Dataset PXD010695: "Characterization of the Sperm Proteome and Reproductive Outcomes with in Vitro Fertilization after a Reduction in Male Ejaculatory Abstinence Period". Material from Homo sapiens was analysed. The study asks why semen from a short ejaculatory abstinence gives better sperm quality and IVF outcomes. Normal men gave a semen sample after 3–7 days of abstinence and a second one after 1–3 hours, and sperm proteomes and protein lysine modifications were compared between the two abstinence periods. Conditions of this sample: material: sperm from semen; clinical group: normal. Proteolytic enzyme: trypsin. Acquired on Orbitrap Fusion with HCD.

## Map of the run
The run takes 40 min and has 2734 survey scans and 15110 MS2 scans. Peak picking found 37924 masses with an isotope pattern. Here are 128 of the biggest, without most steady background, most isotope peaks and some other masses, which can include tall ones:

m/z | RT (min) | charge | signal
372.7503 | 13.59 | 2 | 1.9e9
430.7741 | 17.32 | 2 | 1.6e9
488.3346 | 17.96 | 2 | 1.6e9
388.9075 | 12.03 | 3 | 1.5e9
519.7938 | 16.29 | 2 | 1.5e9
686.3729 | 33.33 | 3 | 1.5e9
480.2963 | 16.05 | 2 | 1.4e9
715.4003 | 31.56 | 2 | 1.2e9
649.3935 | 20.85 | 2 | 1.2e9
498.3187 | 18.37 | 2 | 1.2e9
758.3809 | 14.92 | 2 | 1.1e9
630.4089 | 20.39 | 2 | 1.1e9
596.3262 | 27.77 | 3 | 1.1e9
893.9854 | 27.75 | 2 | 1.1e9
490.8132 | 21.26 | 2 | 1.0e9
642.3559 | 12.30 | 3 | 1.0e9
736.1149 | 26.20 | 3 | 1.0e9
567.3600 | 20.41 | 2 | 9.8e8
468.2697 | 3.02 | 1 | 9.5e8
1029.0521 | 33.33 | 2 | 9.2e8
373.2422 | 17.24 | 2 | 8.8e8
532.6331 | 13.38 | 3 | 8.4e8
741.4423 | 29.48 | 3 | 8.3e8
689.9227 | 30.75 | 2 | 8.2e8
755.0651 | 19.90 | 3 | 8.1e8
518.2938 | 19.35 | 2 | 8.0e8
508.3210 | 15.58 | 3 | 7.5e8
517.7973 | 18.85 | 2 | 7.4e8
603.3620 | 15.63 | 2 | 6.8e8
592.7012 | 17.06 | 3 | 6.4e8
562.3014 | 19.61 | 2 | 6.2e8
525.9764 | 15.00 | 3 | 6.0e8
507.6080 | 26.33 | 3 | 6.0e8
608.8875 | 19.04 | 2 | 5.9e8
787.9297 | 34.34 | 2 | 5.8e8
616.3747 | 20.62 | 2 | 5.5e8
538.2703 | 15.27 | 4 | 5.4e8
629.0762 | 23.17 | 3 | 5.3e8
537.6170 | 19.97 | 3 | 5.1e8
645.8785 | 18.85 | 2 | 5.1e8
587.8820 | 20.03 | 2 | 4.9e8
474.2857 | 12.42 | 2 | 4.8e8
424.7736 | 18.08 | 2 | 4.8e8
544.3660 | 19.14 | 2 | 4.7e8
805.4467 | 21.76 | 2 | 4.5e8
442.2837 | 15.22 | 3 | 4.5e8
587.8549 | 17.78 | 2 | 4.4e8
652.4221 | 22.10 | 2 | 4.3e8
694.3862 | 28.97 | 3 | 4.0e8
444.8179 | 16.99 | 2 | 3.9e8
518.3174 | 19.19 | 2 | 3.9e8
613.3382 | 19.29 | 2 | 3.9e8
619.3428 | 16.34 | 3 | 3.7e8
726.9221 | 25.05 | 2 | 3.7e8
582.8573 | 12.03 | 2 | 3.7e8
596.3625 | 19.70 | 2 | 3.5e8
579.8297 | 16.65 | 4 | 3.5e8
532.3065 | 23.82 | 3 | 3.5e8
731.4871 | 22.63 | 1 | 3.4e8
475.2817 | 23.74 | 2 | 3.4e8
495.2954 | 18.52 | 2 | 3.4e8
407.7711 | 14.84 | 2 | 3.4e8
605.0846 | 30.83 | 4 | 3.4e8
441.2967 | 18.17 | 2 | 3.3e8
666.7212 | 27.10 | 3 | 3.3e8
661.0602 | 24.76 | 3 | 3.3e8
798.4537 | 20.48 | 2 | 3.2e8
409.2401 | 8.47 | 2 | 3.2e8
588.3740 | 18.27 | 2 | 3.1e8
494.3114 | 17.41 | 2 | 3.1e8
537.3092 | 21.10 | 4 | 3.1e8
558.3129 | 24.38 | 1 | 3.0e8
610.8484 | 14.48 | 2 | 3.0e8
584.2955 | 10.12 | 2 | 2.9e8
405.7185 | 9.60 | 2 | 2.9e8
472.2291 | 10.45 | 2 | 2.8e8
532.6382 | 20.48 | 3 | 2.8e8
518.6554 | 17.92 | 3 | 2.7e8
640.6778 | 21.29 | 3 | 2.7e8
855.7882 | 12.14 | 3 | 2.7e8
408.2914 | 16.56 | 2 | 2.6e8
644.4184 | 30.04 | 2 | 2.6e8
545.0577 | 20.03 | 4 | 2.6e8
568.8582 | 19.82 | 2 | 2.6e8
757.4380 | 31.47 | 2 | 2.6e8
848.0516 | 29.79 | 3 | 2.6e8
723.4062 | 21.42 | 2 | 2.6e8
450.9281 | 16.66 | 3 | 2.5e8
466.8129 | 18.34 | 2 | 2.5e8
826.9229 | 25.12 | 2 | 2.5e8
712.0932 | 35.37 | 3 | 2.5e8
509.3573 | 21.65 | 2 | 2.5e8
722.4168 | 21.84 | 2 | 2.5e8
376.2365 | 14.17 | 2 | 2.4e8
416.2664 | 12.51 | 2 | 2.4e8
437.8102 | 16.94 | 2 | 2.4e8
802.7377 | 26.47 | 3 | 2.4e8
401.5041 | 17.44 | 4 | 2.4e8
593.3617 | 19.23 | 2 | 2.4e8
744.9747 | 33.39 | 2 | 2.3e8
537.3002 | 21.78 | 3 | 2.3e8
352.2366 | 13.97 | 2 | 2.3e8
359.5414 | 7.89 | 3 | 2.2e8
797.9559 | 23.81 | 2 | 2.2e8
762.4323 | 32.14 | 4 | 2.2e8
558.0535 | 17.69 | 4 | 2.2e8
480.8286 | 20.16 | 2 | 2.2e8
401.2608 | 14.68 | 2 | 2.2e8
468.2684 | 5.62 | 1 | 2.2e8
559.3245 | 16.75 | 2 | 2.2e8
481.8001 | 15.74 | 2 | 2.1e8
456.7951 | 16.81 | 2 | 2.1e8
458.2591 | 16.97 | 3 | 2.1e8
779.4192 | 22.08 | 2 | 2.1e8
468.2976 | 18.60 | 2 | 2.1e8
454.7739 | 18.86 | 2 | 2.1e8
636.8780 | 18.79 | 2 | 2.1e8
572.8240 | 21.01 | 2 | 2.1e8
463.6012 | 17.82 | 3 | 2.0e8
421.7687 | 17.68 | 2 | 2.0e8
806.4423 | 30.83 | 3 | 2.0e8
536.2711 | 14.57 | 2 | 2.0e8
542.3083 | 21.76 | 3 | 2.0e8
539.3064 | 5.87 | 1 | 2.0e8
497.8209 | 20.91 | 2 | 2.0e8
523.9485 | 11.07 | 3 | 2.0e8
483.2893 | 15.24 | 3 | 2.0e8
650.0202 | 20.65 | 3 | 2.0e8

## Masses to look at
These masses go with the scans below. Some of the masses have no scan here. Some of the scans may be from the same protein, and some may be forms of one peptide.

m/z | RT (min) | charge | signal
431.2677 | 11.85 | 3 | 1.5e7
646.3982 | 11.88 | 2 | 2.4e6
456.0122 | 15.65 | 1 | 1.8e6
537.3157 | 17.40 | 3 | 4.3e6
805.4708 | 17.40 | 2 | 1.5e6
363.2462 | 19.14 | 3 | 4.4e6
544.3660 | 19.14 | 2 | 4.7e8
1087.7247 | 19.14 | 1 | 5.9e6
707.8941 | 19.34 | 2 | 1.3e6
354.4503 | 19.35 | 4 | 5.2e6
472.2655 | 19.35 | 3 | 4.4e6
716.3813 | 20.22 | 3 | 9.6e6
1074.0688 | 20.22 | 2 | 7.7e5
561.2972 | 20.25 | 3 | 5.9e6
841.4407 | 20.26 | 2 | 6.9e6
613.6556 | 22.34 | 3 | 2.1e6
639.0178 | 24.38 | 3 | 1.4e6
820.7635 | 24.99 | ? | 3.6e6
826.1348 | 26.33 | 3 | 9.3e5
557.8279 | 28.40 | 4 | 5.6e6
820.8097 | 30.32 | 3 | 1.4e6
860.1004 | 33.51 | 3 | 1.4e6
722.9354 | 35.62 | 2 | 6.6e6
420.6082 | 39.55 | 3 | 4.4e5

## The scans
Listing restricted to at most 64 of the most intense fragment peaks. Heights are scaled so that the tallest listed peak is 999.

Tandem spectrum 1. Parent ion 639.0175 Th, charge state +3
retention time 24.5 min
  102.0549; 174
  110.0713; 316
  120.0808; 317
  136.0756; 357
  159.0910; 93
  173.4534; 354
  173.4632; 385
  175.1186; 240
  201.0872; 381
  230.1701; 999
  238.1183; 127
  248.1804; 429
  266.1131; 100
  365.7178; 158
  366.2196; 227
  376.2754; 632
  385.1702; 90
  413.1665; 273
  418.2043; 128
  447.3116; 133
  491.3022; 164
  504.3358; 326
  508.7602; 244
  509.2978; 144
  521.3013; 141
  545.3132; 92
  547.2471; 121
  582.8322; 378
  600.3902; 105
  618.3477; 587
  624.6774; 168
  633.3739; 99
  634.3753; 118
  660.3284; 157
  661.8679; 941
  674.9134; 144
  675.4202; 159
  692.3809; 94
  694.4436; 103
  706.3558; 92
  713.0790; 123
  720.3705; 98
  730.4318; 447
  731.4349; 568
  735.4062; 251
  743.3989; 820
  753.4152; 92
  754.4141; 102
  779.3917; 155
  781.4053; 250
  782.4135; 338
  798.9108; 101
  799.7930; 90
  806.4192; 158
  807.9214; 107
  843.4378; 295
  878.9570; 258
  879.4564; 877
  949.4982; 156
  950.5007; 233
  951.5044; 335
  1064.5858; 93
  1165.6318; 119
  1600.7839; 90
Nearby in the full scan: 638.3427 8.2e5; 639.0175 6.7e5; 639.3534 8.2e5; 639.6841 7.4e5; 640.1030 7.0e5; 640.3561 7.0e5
Proposed peptide: unidentified

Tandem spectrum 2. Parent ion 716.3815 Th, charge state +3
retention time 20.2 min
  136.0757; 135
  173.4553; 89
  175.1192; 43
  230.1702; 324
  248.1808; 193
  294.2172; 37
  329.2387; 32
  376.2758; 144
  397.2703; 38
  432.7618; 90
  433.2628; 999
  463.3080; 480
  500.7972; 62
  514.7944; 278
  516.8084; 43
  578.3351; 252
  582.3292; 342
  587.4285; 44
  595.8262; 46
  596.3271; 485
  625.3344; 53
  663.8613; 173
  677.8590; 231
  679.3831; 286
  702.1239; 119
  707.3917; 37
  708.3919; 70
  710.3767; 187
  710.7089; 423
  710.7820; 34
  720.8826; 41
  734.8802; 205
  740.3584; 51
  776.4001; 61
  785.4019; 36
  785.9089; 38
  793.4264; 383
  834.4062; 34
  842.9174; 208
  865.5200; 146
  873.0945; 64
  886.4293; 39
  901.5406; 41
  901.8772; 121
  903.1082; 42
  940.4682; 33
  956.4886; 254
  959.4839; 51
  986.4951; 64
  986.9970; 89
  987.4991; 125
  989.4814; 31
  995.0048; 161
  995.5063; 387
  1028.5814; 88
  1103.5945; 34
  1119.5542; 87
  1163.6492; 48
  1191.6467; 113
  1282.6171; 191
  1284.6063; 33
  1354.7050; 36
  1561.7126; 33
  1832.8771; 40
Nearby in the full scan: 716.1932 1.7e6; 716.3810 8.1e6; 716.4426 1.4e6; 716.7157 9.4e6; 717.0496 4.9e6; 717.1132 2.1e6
Proposed peptide: [TMT6plex]-K[TMT6plex]YDYYYNTDSK[TMT6plex]
Estimated confidence: 99%
Alternative assignments: n/a
Peak identities: 433.2628 is b3++, 596.3271 is b5++, 463.3080 is y2+, 710.7089 is precursor-NH3+++, 793.4264 is y5+, 230.1702 is whole tag, 679.3831 is y4+, 514.7944 is b4++, 956.4886 is y6+, 578.3351 is y3+, 677.8590 is b6++, 842.9174 is b9++, 734.8802 is b7++, 1282.6171 is y8+, 710.3767 is precursor-H2O+++, 865.5200 is b3+, 376.2758 is y1+, 136.0757 is Imm-Y, 1191.6467 is b5+, 1028.5814 is b4+, 1119.5542 is y7+, 776.4001 is y5-NH3+, 1163.6492 is a5+, 587.4285 is b1+, 886.4293 is b10++, 785.9089 is b8++ isotope, 294.2172 is b1++, 1354.7050 is b6+, 785.4019 is b8++, 834.4062 is b9-NH3++

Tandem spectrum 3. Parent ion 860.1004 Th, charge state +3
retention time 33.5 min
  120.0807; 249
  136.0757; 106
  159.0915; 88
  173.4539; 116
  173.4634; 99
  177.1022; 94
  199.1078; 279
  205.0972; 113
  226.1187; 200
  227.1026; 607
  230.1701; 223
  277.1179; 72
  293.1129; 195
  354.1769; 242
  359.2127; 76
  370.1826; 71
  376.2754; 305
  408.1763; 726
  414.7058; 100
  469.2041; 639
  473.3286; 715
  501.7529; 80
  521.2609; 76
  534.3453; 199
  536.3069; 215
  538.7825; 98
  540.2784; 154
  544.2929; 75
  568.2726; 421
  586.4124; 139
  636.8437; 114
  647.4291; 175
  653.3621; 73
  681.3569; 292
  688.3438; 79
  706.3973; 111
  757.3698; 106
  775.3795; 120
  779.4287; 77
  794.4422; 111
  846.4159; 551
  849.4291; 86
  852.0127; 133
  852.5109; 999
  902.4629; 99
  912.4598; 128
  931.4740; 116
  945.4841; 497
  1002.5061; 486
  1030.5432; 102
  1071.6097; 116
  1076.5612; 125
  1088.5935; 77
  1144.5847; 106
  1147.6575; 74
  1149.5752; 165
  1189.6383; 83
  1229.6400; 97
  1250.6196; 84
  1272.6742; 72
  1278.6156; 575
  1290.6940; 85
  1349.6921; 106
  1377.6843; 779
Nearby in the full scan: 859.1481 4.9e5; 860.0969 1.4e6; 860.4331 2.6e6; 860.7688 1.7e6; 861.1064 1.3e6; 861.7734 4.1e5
Proposed peptide: [TMT6plex]-EGQGSSAVGFEVPQQDVILPEY
Estimated confidence: 99%
Alternative assignments: n/a
Peak identities: 1377.6843 is b12+, 408.1763 is y3+, 469.2041 is int(PQQD), 1278.6156 is b11+, 846.4159 is b7+, 945.4841 is b8+, 1002.5061 is b9+, 568.2726 is int(PQQDV), 681.3569 is int(PQQDVI), 120.0807 is Imm-F, 354.1769 is int(PQQ), 230.1701 is whole tag, 293.1129 is y2-H2O+, 1149.5752 is b10+, 775.3795 is b6+, 1349.6921 is a12+, 757.3698 is b6-H2O+, 136.0757 is Imm-Y, 1250.6196 is a11+, 688.3438 is b5+, 521.2609 is y4+, 359.2127 is b1+, 544.2929 is b3+

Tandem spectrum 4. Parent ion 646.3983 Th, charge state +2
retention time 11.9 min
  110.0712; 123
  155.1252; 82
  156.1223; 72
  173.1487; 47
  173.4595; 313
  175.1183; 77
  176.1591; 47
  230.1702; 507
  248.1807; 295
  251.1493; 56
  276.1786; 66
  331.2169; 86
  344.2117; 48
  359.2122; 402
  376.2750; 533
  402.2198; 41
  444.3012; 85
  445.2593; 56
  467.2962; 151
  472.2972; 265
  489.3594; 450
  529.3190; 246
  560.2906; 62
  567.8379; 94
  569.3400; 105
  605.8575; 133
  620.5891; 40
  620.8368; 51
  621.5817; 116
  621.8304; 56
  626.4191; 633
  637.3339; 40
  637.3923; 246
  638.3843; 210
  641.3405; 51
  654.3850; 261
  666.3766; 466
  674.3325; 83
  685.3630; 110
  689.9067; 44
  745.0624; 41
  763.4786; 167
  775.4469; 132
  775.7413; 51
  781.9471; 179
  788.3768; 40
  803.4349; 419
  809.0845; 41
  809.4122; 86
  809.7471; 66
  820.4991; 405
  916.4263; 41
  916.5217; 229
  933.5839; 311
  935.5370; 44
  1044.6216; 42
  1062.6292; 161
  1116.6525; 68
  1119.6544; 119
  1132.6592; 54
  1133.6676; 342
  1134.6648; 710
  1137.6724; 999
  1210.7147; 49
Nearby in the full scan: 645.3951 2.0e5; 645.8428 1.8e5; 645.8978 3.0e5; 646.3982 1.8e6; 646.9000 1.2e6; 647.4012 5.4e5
Proposed peptide: [TMT6plex]-EIGHHLK[TMT6plex]
Estimated confidence: 99%
Alternative assignments: n/a
Peak identities: 626.4191 is y3+, 376.2750 is y1+, 230.1702 is whole tag, 666.3766 is b4+, 489.3594 is y2+, 803.4349 is b5+, 820.4991 is y5+, 359.2122 is b1+, 933.5839 is y6+, 472.2972 is b2+, 637.3923 is precursor-H2O++, 529.3190 is b3+, 916.5217 is b6+, 638.3843 is a4+, 763.4786 is y4+, 467.2962 is y6++, 775.4469 is a5+, 110.0712 is Imm-H, 331.2169 is a1+, 444.3012 is a2+, 251.1493 is int(HL), 402.2198 is b5++

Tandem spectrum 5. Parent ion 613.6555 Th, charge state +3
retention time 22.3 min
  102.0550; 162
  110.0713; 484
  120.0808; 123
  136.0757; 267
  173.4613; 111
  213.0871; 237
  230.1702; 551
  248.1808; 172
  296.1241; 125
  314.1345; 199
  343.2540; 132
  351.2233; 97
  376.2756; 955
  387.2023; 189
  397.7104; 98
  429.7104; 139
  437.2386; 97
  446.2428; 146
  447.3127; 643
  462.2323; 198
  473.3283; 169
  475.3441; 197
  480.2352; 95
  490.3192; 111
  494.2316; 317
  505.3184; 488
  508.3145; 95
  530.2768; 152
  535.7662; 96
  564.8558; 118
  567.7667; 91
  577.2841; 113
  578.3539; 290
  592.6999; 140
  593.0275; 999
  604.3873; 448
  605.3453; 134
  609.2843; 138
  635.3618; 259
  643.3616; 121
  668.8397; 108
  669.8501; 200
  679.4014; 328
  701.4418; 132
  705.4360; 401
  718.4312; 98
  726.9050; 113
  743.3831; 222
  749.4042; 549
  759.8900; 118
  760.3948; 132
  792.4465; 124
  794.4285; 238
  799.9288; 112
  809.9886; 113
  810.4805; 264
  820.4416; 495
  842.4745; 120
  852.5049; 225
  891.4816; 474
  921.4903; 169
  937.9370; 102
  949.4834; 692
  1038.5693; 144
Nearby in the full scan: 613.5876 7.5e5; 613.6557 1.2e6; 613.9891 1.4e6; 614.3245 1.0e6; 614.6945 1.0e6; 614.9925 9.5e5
Proposed peptide: [TMT6plex]-WM[Oxidation]THGEFTVEK[TMT6plex]
Estimated confidence: 99%
Alternative assignments: n/a
Peak identities: 376.2756 is y1+, 230.1702 is whole tag, 505.3184 is y2+, 110.0713 is Imm-H, 604.3873 is y3+, 705.4360 is y4+, 494.2316 is b6++, 852.5049 is y5+, 102.0550 is Imm-E, 1038.5693 is y7+, 429.7104 is b5++, 609.2843 is b8-H2O++, 120.0808 is Imm-F, 567.7667 is b7++

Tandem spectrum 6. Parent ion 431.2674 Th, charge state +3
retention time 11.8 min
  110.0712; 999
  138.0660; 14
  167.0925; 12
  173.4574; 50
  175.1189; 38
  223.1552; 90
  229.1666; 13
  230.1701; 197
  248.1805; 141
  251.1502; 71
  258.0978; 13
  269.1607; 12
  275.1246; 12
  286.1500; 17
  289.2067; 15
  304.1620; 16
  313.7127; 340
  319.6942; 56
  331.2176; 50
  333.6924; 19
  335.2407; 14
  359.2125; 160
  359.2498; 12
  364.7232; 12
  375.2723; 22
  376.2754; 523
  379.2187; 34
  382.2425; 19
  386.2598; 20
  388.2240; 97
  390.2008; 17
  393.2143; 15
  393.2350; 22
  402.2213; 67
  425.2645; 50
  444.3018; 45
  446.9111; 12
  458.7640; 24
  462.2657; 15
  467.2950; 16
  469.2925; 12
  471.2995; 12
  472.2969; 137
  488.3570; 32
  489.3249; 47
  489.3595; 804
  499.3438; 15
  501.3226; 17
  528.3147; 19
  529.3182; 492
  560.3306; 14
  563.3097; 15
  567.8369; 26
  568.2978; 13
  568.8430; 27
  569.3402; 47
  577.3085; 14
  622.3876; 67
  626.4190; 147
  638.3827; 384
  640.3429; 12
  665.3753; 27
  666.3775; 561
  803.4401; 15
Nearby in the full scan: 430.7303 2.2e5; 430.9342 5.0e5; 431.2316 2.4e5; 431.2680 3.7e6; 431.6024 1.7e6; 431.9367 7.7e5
Same neutral mass as scan 4, in a different charge state and at about the same time. Recurring here: that scan's b3+, b4+, b5+, b5++, y1+, y2+, y3+ and y6++.
Proposed peptide: [TMT6plex]-EIGHHLK[TMT6plex]
Estimated confidence: 99%
Alternative assignments: n/a
Peak identities: 110.0712 is Imm-H, 489.3595 is y2+, 666.3775 is b4+, 376.2754 is y1+, 529.3182 is b3+, 638.3827 is a4+, 313.7127 is y3++, 230.1701 is whole tag, 359.2125 is b1+, 626.4190 is y3+, 472.2969 is b2+, 223.1552 is int(HL-CO), 251.1502 is int(HL), 402.2213 is b5++, 425.2645 is precursor-H2O+++, 331.2176 is a1+, 444.3018 is a2+, 458.7640 is b6++, 382.2425 is y4++, 333.6924 is b4++, 501.3226 is a3+, 467.2950 is y6++, 803.4401 is b5+, 393.2143 is b5-H2O++, 275.1246 is int(HH), 359.2498 is y1-NH3+

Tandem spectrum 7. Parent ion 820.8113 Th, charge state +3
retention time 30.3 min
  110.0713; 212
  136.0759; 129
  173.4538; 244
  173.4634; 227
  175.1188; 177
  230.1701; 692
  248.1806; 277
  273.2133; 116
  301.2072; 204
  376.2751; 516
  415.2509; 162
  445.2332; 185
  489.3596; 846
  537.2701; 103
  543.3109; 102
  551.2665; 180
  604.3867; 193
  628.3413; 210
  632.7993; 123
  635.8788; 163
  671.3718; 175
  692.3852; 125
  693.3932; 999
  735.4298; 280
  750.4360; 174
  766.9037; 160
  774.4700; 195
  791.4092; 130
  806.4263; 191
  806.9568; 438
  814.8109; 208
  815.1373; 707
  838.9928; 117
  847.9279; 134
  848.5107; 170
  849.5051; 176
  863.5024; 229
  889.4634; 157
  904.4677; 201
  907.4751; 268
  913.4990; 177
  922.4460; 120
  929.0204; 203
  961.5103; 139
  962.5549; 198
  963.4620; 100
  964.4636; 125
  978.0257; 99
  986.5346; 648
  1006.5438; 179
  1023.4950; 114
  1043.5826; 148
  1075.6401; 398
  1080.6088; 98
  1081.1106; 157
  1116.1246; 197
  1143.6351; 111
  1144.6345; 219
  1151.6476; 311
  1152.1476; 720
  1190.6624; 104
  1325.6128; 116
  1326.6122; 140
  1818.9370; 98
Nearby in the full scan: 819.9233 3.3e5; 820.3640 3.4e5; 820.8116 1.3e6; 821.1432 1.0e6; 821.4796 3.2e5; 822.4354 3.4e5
Proposed peptide: [TMT6plex]-ANQQLEK[TMT6plex]DLNLMDIK[TMT6plex]
Estimated confidence: 99%
Alternative assignments: n/a
Peak identities: 693.3932 is b8++, 489.3596 is y2+, 815.1373 is precursor-NH3+++, 230.1701 is whole tag, 986.5346 is b13++, 376.2751 is y1+, 806.9568 is b10++, 1075.6401 is y7+, 735.4298 is y4+, 863.5024 is b11++, 814.8109 is precursor-H2O+++, 301.2072 is b1+, 929.0204 is b12++, 962.5549 is y6+, 774.4700 is y9++, 604.3867 is y3+, 913.4990 is b6+, 671.3718 is b4+, 848.5107 is y5+, 635.8788 is b7++, 415.2509 is b2+, 1081.1106 is y14++ isotope, 838.9928 is y10++, 273.2133 is a1+, 1190.6624 is y8+, 543.3109 is b3+, 978.0257 is b13-NH3++, 1080.6088 is y14++

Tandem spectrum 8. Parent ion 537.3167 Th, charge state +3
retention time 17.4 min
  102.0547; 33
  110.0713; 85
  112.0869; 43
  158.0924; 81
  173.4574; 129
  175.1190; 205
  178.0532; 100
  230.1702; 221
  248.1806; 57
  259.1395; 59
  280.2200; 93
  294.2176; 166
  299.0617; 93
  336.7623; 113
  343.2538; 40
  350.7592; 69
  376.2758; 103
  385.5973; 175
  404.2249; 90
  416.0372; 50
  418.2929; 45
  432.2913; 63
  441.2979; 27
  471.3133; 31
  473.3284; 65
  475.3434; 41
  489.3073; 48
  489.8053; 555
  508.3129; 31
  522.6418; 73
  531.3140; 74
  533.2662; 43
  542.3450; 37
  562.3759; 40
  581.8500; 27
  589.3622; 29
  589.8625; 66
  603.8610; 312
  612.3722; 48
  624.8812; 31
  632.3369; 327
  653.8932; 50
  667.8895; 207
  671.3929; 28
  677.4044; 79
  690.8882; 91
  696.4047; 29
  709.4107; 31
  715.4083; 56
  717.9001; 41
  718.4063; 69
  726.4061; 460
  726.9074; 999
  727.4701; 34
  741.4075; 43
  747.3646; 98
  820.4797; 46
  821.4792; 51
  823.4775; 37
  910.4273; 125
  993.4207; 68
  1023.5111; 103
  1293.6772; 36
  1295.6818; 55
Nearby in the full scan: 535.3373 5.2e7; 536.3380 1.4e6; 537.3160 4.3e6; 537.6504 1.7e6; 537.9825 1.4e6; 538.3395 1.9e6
Proposed peptide: [TMT6plex]-K[TMT6plex]IYDVEQTR
Estimated confidence: 99%
Alternative assignments: n/a
Peak identities: 489.8053 is b4++, 632.3369 is y5+, 603.8610 is b6++, 230.1702 is whole tag, 667.8895 is b7++, 175.1190 is y1+, 294.2176 is b1++, 910.4273 is y7+, 1023.5111 is y8+, 747.3646 is y6+, 404.2249 is y3+, 158.0924 is y1-NH3+, 531.3140 is precursor-H2O+++, 350.7592 is b2++, 718.4063 is b8++, 432.2913 is b3++, 259.1395 is y2-NH3+, 533.2662 is y4+, 112.0869 is Imm-R-NH3, 102.0547 is Imm-E, 709.4107 is b8-H2O++

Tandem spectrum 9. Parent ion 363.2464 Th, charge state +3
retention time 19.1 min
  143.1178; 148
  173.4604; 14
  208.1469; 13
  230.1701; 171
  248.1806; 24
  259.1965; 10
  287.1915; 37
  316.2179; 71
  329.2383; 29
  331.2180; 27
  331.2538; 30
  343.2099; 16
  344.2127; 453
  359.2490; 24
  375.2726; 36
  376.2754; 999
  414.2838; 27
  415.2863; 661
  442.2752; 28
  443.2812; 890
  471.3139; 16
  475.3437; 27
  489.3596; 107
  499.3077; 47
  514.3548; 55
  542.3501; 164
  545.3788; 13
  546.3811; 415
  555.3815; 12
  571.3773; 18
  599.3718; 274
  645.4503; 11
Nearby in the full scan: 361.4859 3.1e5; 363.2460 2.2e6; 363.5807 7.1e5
Proposed peptide: [TMT6plex]-GGVVGIK[TMT6plex]
Estimated confidence: 99%
Alternative assignments: n/a
Peak identities: 376.2754 is y1+, 443.2812 is b3+, 415.2863 is a3+, 344.2127 is b2+, 546.3811 is y3+, 599.3718 is b5+, 230.1701 is whole tag, 542.3501 is b4+, 489.3596 is y2+, 316.2179 is a2+, 514.3548 is a4+, 287.1915 is b1+, 359.2490 is y1-NH3+, 571.3773 is a5+, 645.4503 is y4+, 259.1965 is a1+

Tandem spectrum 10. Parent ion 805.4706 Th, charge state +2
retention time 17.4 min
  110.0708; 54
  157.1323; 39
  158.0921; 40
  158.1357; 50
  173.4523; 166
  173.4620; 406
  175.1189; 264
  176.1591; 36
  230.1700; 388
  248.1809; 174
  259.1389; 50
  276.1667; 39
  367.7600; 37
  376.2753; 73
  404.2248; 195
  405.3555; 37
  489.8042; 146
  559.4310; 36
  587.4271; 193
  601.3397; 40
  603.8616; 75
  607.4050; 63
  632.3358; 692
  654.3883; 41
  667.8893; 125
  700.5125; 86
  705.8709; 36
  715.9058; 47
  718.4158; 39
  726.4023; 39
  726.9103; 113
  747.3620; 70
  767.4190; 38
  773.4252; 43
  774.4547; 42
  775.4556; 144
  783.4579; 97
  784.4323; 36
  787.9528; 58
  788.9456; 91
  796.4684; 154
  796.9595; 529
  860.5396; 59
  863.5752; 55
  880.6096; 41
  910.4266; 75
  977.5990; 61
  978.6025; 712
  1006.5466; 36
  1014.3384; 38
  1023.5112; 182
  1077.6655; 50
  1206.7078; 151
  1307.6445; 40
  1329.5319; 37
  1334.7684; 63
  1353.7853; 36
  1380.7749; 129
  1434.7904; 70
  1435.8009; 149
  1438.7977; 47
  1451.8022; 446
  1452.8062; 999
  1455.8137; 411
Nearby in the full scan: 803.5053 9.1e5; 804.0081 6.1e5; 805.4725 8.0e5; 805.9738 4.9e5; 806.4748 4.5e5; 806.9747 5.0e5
Same neutral mass as scan 8, in a different charge state and at about the same time. The peaks in common include that scan's b7++, b8++, y1+, y3+, y5+, y6+, y7+ and y8+.
Proposed peptide: [TMT6plex]-K[TMT6plex]IYDVEQTR
Estimated confidence: 99%
Alternative assignments: n/a
Peak identities: 978.6025 is b4+, 632.3358 is y5+, 796.9595 is precursor-NH3++, 230.1700 is whole tag, 175.1189 is y1+, 404.2248 is y3+, 587.4271 is b1+, 1023.5112 is y8+, 796.4684 is precursor-H2O++, 1206.7078 is b6+, 489.8042 is b4++, 667.8893 is b7++, 700.5125 is b2+, 603.8616 is b6++, 910.4266 is y7+, 747.3620 is y6+, 1334.7684 is b7+, 863.5752 is b3+, 1077.6655 is b5+, 259.1389 is y2-NH3+, 158.0921 is y1-NH3+, 276.1667 is y2+, 718.4158 is b8++, 559.4310 is a1+

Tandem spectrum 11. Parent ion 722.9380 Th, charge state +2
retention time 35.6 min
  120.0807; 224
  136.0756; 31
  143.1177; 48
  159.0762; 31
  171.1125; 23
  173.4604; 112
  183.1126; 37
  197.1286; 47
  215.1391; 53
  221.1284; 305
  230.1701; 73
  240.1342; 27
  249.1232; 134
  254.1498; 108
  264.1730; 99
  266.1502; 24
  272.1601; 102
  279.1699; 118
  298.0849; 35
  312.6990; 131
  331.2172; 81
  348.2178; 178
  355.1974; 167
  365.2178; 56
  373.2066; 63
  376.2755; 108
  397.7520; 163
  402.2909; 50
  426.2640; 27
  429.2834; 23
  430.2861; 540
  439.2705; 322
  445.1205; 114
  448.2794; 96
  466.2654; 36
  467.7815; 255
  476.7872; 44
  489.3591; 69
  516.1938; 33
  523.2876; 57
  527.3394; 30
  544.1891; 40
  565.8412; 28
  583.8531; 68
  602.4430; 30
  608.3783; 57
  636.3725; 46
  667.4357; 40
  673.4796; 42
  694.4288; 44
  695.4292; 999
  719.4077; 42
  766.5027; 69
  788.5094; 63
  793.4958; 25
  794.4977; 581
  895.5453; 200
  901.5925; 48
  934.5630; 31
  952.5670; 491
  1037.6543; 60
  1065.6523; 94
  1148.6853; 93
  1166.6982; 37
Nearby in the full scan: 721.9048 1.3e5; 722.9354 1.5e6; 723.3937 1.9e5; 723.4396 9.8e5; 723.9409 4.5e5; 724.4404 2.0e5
Proposed peptide: [TMT6plex]-TVPPAVTGITFL
Estimated confidence: 99%
Alternative assignments: n/a
Peak identities: 695.4292 is b5+, 794.4977 is b6+, 430.2861 is b2+, 952.5670 is b8+, 221.1284 is int(TF-CO), 120.0807 is Imm-F, 895.5453 is b7+, 249.1232 is int(TF), 279.1699 is y2+, 254.1498 is int(AVT-H2O), 272.1601 is int(AVT), 1065.6523 is b9+, 1148.6853 is b10-H2O+, 331.2172 is b1+, 230.1701 is whole tag, 766.5027 is a6+, 373.2066 is int(TGIT), 1037.6543 is a9+, 523.2876 is int(PPAVTG), 365.2178 is int(VPPA), 215.1391 is int(IT), 402.2909 is a2+, 143.1177 is int(AV-CO), 197.1286 is int(VP), 667.4357 is a5+, 1166.6982 is b10+, 466.2654 is int(PPAVT), 159.0762 is int(TG), 934.5630 is b8-H2O+, 527.3394 is b3+, 266.1502 is int(PPA), 171.1125 is int(AV)

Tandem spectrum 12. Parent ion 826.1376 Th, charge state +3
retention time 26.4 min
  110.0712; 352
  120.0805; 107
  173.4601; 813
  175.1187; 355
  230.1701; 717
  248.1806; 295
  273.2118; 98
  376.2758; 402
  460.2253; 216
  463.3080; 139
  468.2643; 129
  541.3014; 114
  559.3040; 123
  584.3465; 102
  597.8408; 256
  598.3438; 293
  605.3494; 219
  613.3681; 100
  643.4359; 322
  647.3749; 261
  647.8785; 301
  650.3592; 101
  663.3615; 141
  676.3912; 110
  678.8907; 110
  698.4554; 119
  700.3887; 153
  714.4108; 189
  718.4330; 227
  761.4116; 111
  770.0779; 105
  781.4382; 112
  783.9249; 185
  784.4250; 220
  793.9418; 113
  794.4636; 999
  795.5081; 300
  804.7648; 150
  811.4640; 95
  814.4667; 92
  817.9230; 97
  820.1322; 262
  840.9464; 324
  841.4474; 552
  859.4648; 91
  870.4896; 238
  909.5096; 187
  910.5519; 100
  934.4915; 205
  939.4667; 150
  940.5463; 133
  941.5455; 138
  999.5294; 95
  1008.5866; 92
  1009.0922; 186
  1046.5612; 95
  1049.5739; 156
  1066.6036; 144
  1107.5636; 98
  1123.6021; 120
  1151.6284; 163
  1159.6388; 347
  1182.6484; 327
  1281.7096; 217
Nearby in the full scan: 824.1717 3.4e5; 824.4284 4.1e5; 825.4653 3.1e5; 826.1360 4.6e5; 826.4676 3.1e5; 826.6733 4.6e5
Proposed peptide: [TMT6plex]-DDYK[TMT6plex]TLVGSENPPLTVIR isolated at M+1
Estimated confidence: 85%
Alternative assignments: n/a
Peak identities: 230.1701 is whole tag, 841.4474 is b11++ isotope, 175.1187 is y1+, 1182.6484 is y11+, 840.9464 is b11++, 647.8785 is b7++ isotope, 795.5081 is y7+, 598.3438 is b6++ isotope, 820.1322 is precursor-NH3+++, 647.3749 is b7++, 597.8408 is b6++, 784.4250 is b10++ isotope, 1281.7096 is y12+, 460.2253 is b2+, 1009.0922 is y16++ isotope, 783.9249 is b10++, 698.4554 is y6+, 541.3014 is b5++, 1008.5866 is y16++

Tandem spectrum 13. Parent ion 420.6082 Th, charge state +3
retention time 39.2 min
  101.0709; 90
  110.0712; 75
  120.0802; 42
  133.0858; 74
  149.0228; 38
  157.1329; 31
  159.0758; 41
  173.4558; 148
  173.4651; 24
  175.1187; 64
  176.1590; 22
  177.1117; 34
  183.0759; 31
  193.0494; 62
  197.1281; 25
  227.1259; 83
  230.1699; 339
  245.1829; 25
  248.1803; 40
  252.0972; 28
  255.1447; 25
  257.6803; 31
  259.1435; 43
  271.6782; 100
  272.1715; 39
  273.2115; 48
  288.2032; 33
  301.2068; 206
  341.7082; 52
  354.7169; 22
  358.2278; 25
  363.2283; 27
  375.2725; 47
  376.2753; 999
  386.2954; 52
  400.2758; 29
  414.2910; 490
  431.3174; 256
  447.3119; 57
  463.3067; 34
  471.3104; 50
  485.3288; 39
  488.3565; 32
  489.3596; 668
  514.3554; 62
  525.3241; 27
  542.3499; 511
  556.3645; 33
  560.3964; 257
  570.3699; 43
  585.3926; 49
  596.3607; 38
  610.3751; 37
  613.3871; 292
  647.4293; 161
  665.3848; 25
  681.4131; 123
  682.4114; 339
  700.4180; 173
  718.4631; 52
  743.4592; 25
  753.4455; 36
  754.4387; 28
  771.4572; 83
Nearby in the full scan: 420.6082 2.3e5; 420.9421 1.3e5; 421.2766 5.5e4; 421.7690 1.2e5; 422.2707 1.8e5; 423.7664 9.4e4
Proposed peptide: [TMT6plex]-ALQASALK[TMT6plex]
Estimated confidence: 99%
Alternative assignments: n/a
Peak identities: 376.2753 is y1+, 489.3596 is y2+, 542.3499 is b3+, 414.2910 is b2+, 230.1699 is whole tag, 682.4114 is b5-H2O+, 613.3871 is b4+, 560.3964 is y3+, 301.2068 is b1+, 700.4180 is b5+, 647.4293 is y4+, 101.0709 is Imm-Q, 771.4572 is b6+, 514.3554 is a3+, 718.4631 is y5+, 386.2954 is a2+, 585.3926 is a4+, 273.2115 is a1+, 159.0758 is int(AS), 596.3607 is b4-NH3+, 753.4455 is b6-H2O+, 525.3241 is b3-NH3+, 743.4592 is a6+, 245.1829 is y2++

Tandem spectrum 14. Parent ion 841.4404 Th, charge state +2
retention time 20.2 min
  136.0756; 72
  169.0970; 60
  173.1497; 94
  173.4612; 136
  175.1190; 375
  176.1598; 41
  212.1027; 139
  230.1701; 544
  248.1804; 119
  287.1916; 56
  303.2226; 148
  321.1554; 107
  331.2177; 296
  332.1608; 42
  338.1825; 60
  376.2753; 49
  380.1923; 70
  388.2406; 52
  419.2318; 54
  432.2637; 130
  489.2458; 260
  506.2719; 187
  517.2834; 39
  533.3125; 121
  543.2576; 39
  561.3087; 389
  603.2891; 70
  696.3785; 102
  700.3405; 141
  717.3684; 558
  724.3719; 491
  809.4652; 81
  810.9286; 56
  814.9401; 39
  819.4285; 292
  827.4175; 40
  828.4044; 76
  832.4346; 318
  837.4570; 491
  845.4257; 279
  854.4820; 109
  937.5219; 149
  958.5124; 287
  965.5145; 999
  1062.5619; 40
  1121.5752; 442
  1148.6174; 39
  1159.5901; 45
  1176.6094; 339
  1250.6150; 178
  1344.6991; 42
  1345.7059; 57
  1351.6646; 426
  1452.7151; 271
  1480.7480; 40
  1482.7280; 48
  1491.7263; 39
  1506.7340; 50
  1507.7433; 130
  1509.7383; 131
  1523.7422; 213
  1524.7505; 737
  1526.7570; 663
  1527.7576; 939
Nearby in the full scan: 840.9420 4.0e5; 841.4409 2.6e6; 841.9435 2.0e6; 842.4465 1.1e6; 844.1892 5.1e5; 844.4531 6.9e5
Proposed peptide: [TMT6plex]-TTEYLQPNPAYR
Estimated confidence: 99%
Alternative assignments: n/a
Peak identities: 965.5145 is b6+, 717.3684 is y6+, 230.1701 is whole tag, 724.3719 is b4+, 837.4570 is b5+, 1121.5752 is y9+, 1351.6646 is y11+, 561.3087 is b3+, 175.1190 is y1+, 1176.6094 is b8+, 832.4346 is precursor-H2O++, 331.2177 is b1+, 958.5124 is y8+, 845.4257 is y7+, 489.2458 is y4-NH3+, 506.2719 is y4+, 1250.6150 is y10+, 937.5219 is a6+, 303.2226 is a1+, 700.3405 is y6-NH3+, 212.1027 is int(PN), 432.2637 is b2+, 533.3125 is a3+, 321.1554 is y2-NH3+, 696.3785 is a4+, 809.4652 is a5+, 828.4044 is y7-NH3+, 136.0756 is Imm-Y, 380.1923 is int(PNPA), 603.2891 is y5-NH3+, 169.0970 is int(PA), 338.1825 is y2+, 1345.7059 is b10+ isotope, 1159.5901 is b8-NH3+, 332.1608 is int(PAY), 1344.6991 is b10+, 1062.5619 is b7+, 1148.6174 is a8+, 543.2576 is int(PNPAY)

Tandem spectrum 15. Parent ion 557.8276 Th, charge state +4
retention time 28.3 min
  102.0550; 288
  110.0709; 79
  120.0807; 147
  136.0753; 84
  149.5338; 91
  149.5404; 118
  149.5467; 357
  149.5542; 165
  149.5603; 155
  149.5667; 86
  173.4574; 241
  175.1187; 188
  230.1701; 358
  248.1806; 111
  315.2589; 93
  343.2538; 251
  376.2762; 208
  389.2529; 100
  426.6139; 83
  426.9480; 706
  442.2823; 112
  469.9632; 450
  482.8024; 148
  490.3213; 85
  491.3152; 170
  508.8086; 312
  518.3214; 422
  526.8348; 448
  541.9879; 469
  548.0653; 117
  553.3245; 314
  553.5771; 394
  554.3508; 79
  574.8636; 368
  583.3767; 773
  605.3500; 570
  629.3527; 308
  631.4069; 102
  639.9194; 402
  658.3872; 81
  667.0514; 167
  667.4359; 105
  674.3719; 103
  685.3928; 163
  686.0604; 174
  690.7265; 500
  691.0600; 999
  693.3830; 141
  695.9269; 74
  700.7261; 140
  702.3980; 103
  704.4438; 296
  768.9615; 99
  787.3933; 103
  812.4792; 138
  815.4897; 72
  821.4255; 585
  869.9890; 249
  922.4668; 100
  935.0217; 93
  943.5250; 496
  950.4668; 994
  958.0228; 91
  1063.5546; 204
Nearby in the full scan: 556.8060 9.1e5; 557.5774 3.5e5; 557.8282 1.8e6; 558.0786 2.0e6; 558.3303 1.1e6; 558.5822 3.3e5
Proposed peptide: not identified

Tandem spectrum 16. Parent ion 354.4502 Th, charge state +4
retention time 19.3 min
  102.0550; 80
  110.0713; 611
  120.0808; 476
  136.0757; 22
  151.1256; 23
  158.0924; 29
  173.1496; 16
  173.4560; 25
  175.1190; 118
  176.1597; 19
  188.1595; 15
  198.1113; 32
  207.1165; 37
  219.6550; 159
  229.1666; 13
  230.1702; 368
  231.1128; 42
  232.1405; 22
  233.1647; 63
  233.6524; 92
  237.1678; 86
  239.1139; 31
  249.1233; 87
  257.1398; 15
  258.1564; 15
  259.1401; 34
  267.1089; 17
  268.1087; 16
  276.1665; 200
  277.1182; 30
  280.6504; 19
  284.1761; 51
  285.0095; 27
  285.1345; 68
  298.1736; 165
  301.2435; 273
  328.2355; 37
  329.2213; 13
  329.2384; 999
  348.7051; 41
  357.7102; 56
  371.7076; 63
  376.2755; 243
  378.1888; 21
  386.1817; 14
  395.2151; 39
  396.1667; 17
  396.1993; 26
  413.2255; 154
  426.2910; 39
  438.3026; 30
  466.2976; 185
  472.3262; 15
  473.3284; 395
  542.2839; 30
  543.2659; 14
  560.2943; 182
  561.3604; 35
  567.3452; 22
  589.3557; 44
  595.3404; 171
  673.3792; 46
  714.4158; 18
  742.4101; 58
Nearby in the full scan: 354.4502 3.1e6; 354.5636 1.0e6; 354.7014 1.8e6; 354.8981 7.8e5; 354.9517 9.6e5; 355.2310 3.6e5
Proposed peptide: [TMT6plex]-VHEFIFHTR
Estimated confidence: 99%
Alternative assignments: n/a
Peak identities: 329.2384 is b1+, 110.0713 is Imm-H, 120.0808 is Imm-F, 230.1702 is whole tag, 301.2435 is a1+, 276.1665 is y2+, 466.2976 is b2+, 560.2943 is y4+, 595.3404 is b3+, 298.1736 is b3++, 413.2255 is y3+, 175.1190 is y1+, 233.6524 is b2++, 249.1233 is int(EF-CO), 102.0550 is Imm-E, 285.1345 is int(FH), 371.7076 is b4++, 742.4101 is b4+, 673.3792 is y5+, 395.2151 is y3-H2O+, 207.1165 is y3++, 259.1401 is y2-NH3+, 198.1113 is y3-H2O++, 239.1139 is int(HT), 438.3026 is a2+, 277.1182 is int(EF), 542.2839 is y4-H2O+, 158.0924 is y1-NH3+, 396.1993 is y3-NH3+, 567.3452 is a3+, 280.6504 is y4++, 714.4158 is a4+, 267.1089 is int(HE), 258.1564 is y2-H2O+, 257.1398 is int(FH-CO), 386.1817 is int(FHT), 543.2659 is y4-NH3+

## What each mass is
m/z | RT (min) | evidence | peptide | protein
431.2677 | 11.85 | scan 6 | [TMT6plex]-EIGHHLK[TMT6plex] | SH3GL3
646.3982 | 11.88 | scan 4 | [TMT6plex]-EIGHHLK[TMT6plex] | SH3GL3
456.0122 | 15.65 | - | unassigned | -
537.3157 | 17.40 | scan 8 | [TMT6plex]-K[TMT6plex]IYDVEQTR | IQGAP2
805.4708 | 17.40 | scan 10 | [TMT6plex]-K[TMT6plex]IYDVEQTR | IQGAP2
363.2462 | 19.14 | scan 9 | [TMT6plex]-GGVVGIK[TMT6plex] | ALDOA
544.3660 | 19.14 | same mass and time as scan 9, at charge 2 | [TMT6plex]-GGVVGIK[TMT6plex] | ALDOA
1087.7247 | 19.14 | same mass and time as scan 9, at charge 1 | [TMT6plex]-GGVVGIK[TMT6plex] | ALDOA
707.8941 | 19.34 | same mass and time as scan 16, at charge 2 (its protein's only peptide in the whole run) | [TMT6plex]-VHEFIFHTR | PLCZ1 (rests on one peptide)
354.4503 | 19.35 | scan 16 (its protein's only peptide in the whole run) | [TMT6plex]-VHEFIFHTR | PLCZ1 (rests on one peptide)
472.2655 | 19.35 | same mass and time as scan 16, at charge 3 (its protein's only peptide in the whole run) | [TMT6plex]-VHEFIFHTR | PLCZ1 (rests on one peptide)
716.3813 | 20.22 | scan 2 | [TMT6plex]-K[TMT6plex]YDYYYNTDSK[TMT6plex] | IQGAP2
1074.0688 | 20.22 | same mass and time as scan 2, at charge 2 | [TMT6plex]-K[TMT6plex]YDYYYNTDSK[TMT6plex] | IQGAP2
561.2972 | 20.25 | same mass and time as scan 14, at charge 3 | [TMT6plex]-TTEYLQPNPAYR | SH3GL3
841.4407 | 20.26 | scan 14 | [TMT6plex]-TTEYLQPNPAYR | SH3GL3
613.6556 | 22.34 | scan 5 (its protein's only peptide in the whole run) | [TMT6plex]-WM[Oxidation]THGEFTVEK[TMT6plex] | AKAP14 (rests on one peptide)
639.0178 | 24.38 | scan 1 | unassigned | -
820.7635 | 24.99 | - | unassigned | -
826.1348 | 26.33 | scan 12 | [TMT6plex]-DDYK[TMT6plex]TLVGSENPPLTVIR isolated at M+1 | IQGAP2
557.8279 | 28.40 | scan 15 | unassigned | -
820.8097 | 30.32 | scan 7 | [TMT6plex]-ANQQLEK[TMT6plex]DLNLMDIK[TMT6plex] | IQGAP2
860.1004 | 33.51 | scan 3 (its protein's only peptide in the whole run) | [TMT6plex]-EGQGSSAVGFEVPQQDVILPEY | CAMK4 (rests on one peptide)
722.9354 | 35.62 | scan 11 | [TMT6plex]-TVPPAVTGITFL | ALDOA
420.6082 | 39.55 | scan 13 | [TMT6plex]-ALQASALK[TMT6plex] | ALDOA

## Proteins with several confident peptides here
- Scans 2, 7, 8, 10 and 12: 4 peptides of Ras GTPase-activating-like protein IQGAP2 (IQGAP2, Q13576). These scans cover residues 91-99, 608-618, 768-785 and 817-831 of its 1575 residues.
- Scans 4, 6 and 14: 2 peptides of Endophilin-A3 (SH3GL3, Q99963). These scans cover residues 54-65 and 153-159 of its 347 residues.
- Scans 9, 11 and 13: 3 peptides of Fructose-bisphosphate aldolase A (ALDOA, P04075). These scans cover residues 102-108, 260-271 and 305-312 of its 364 residues.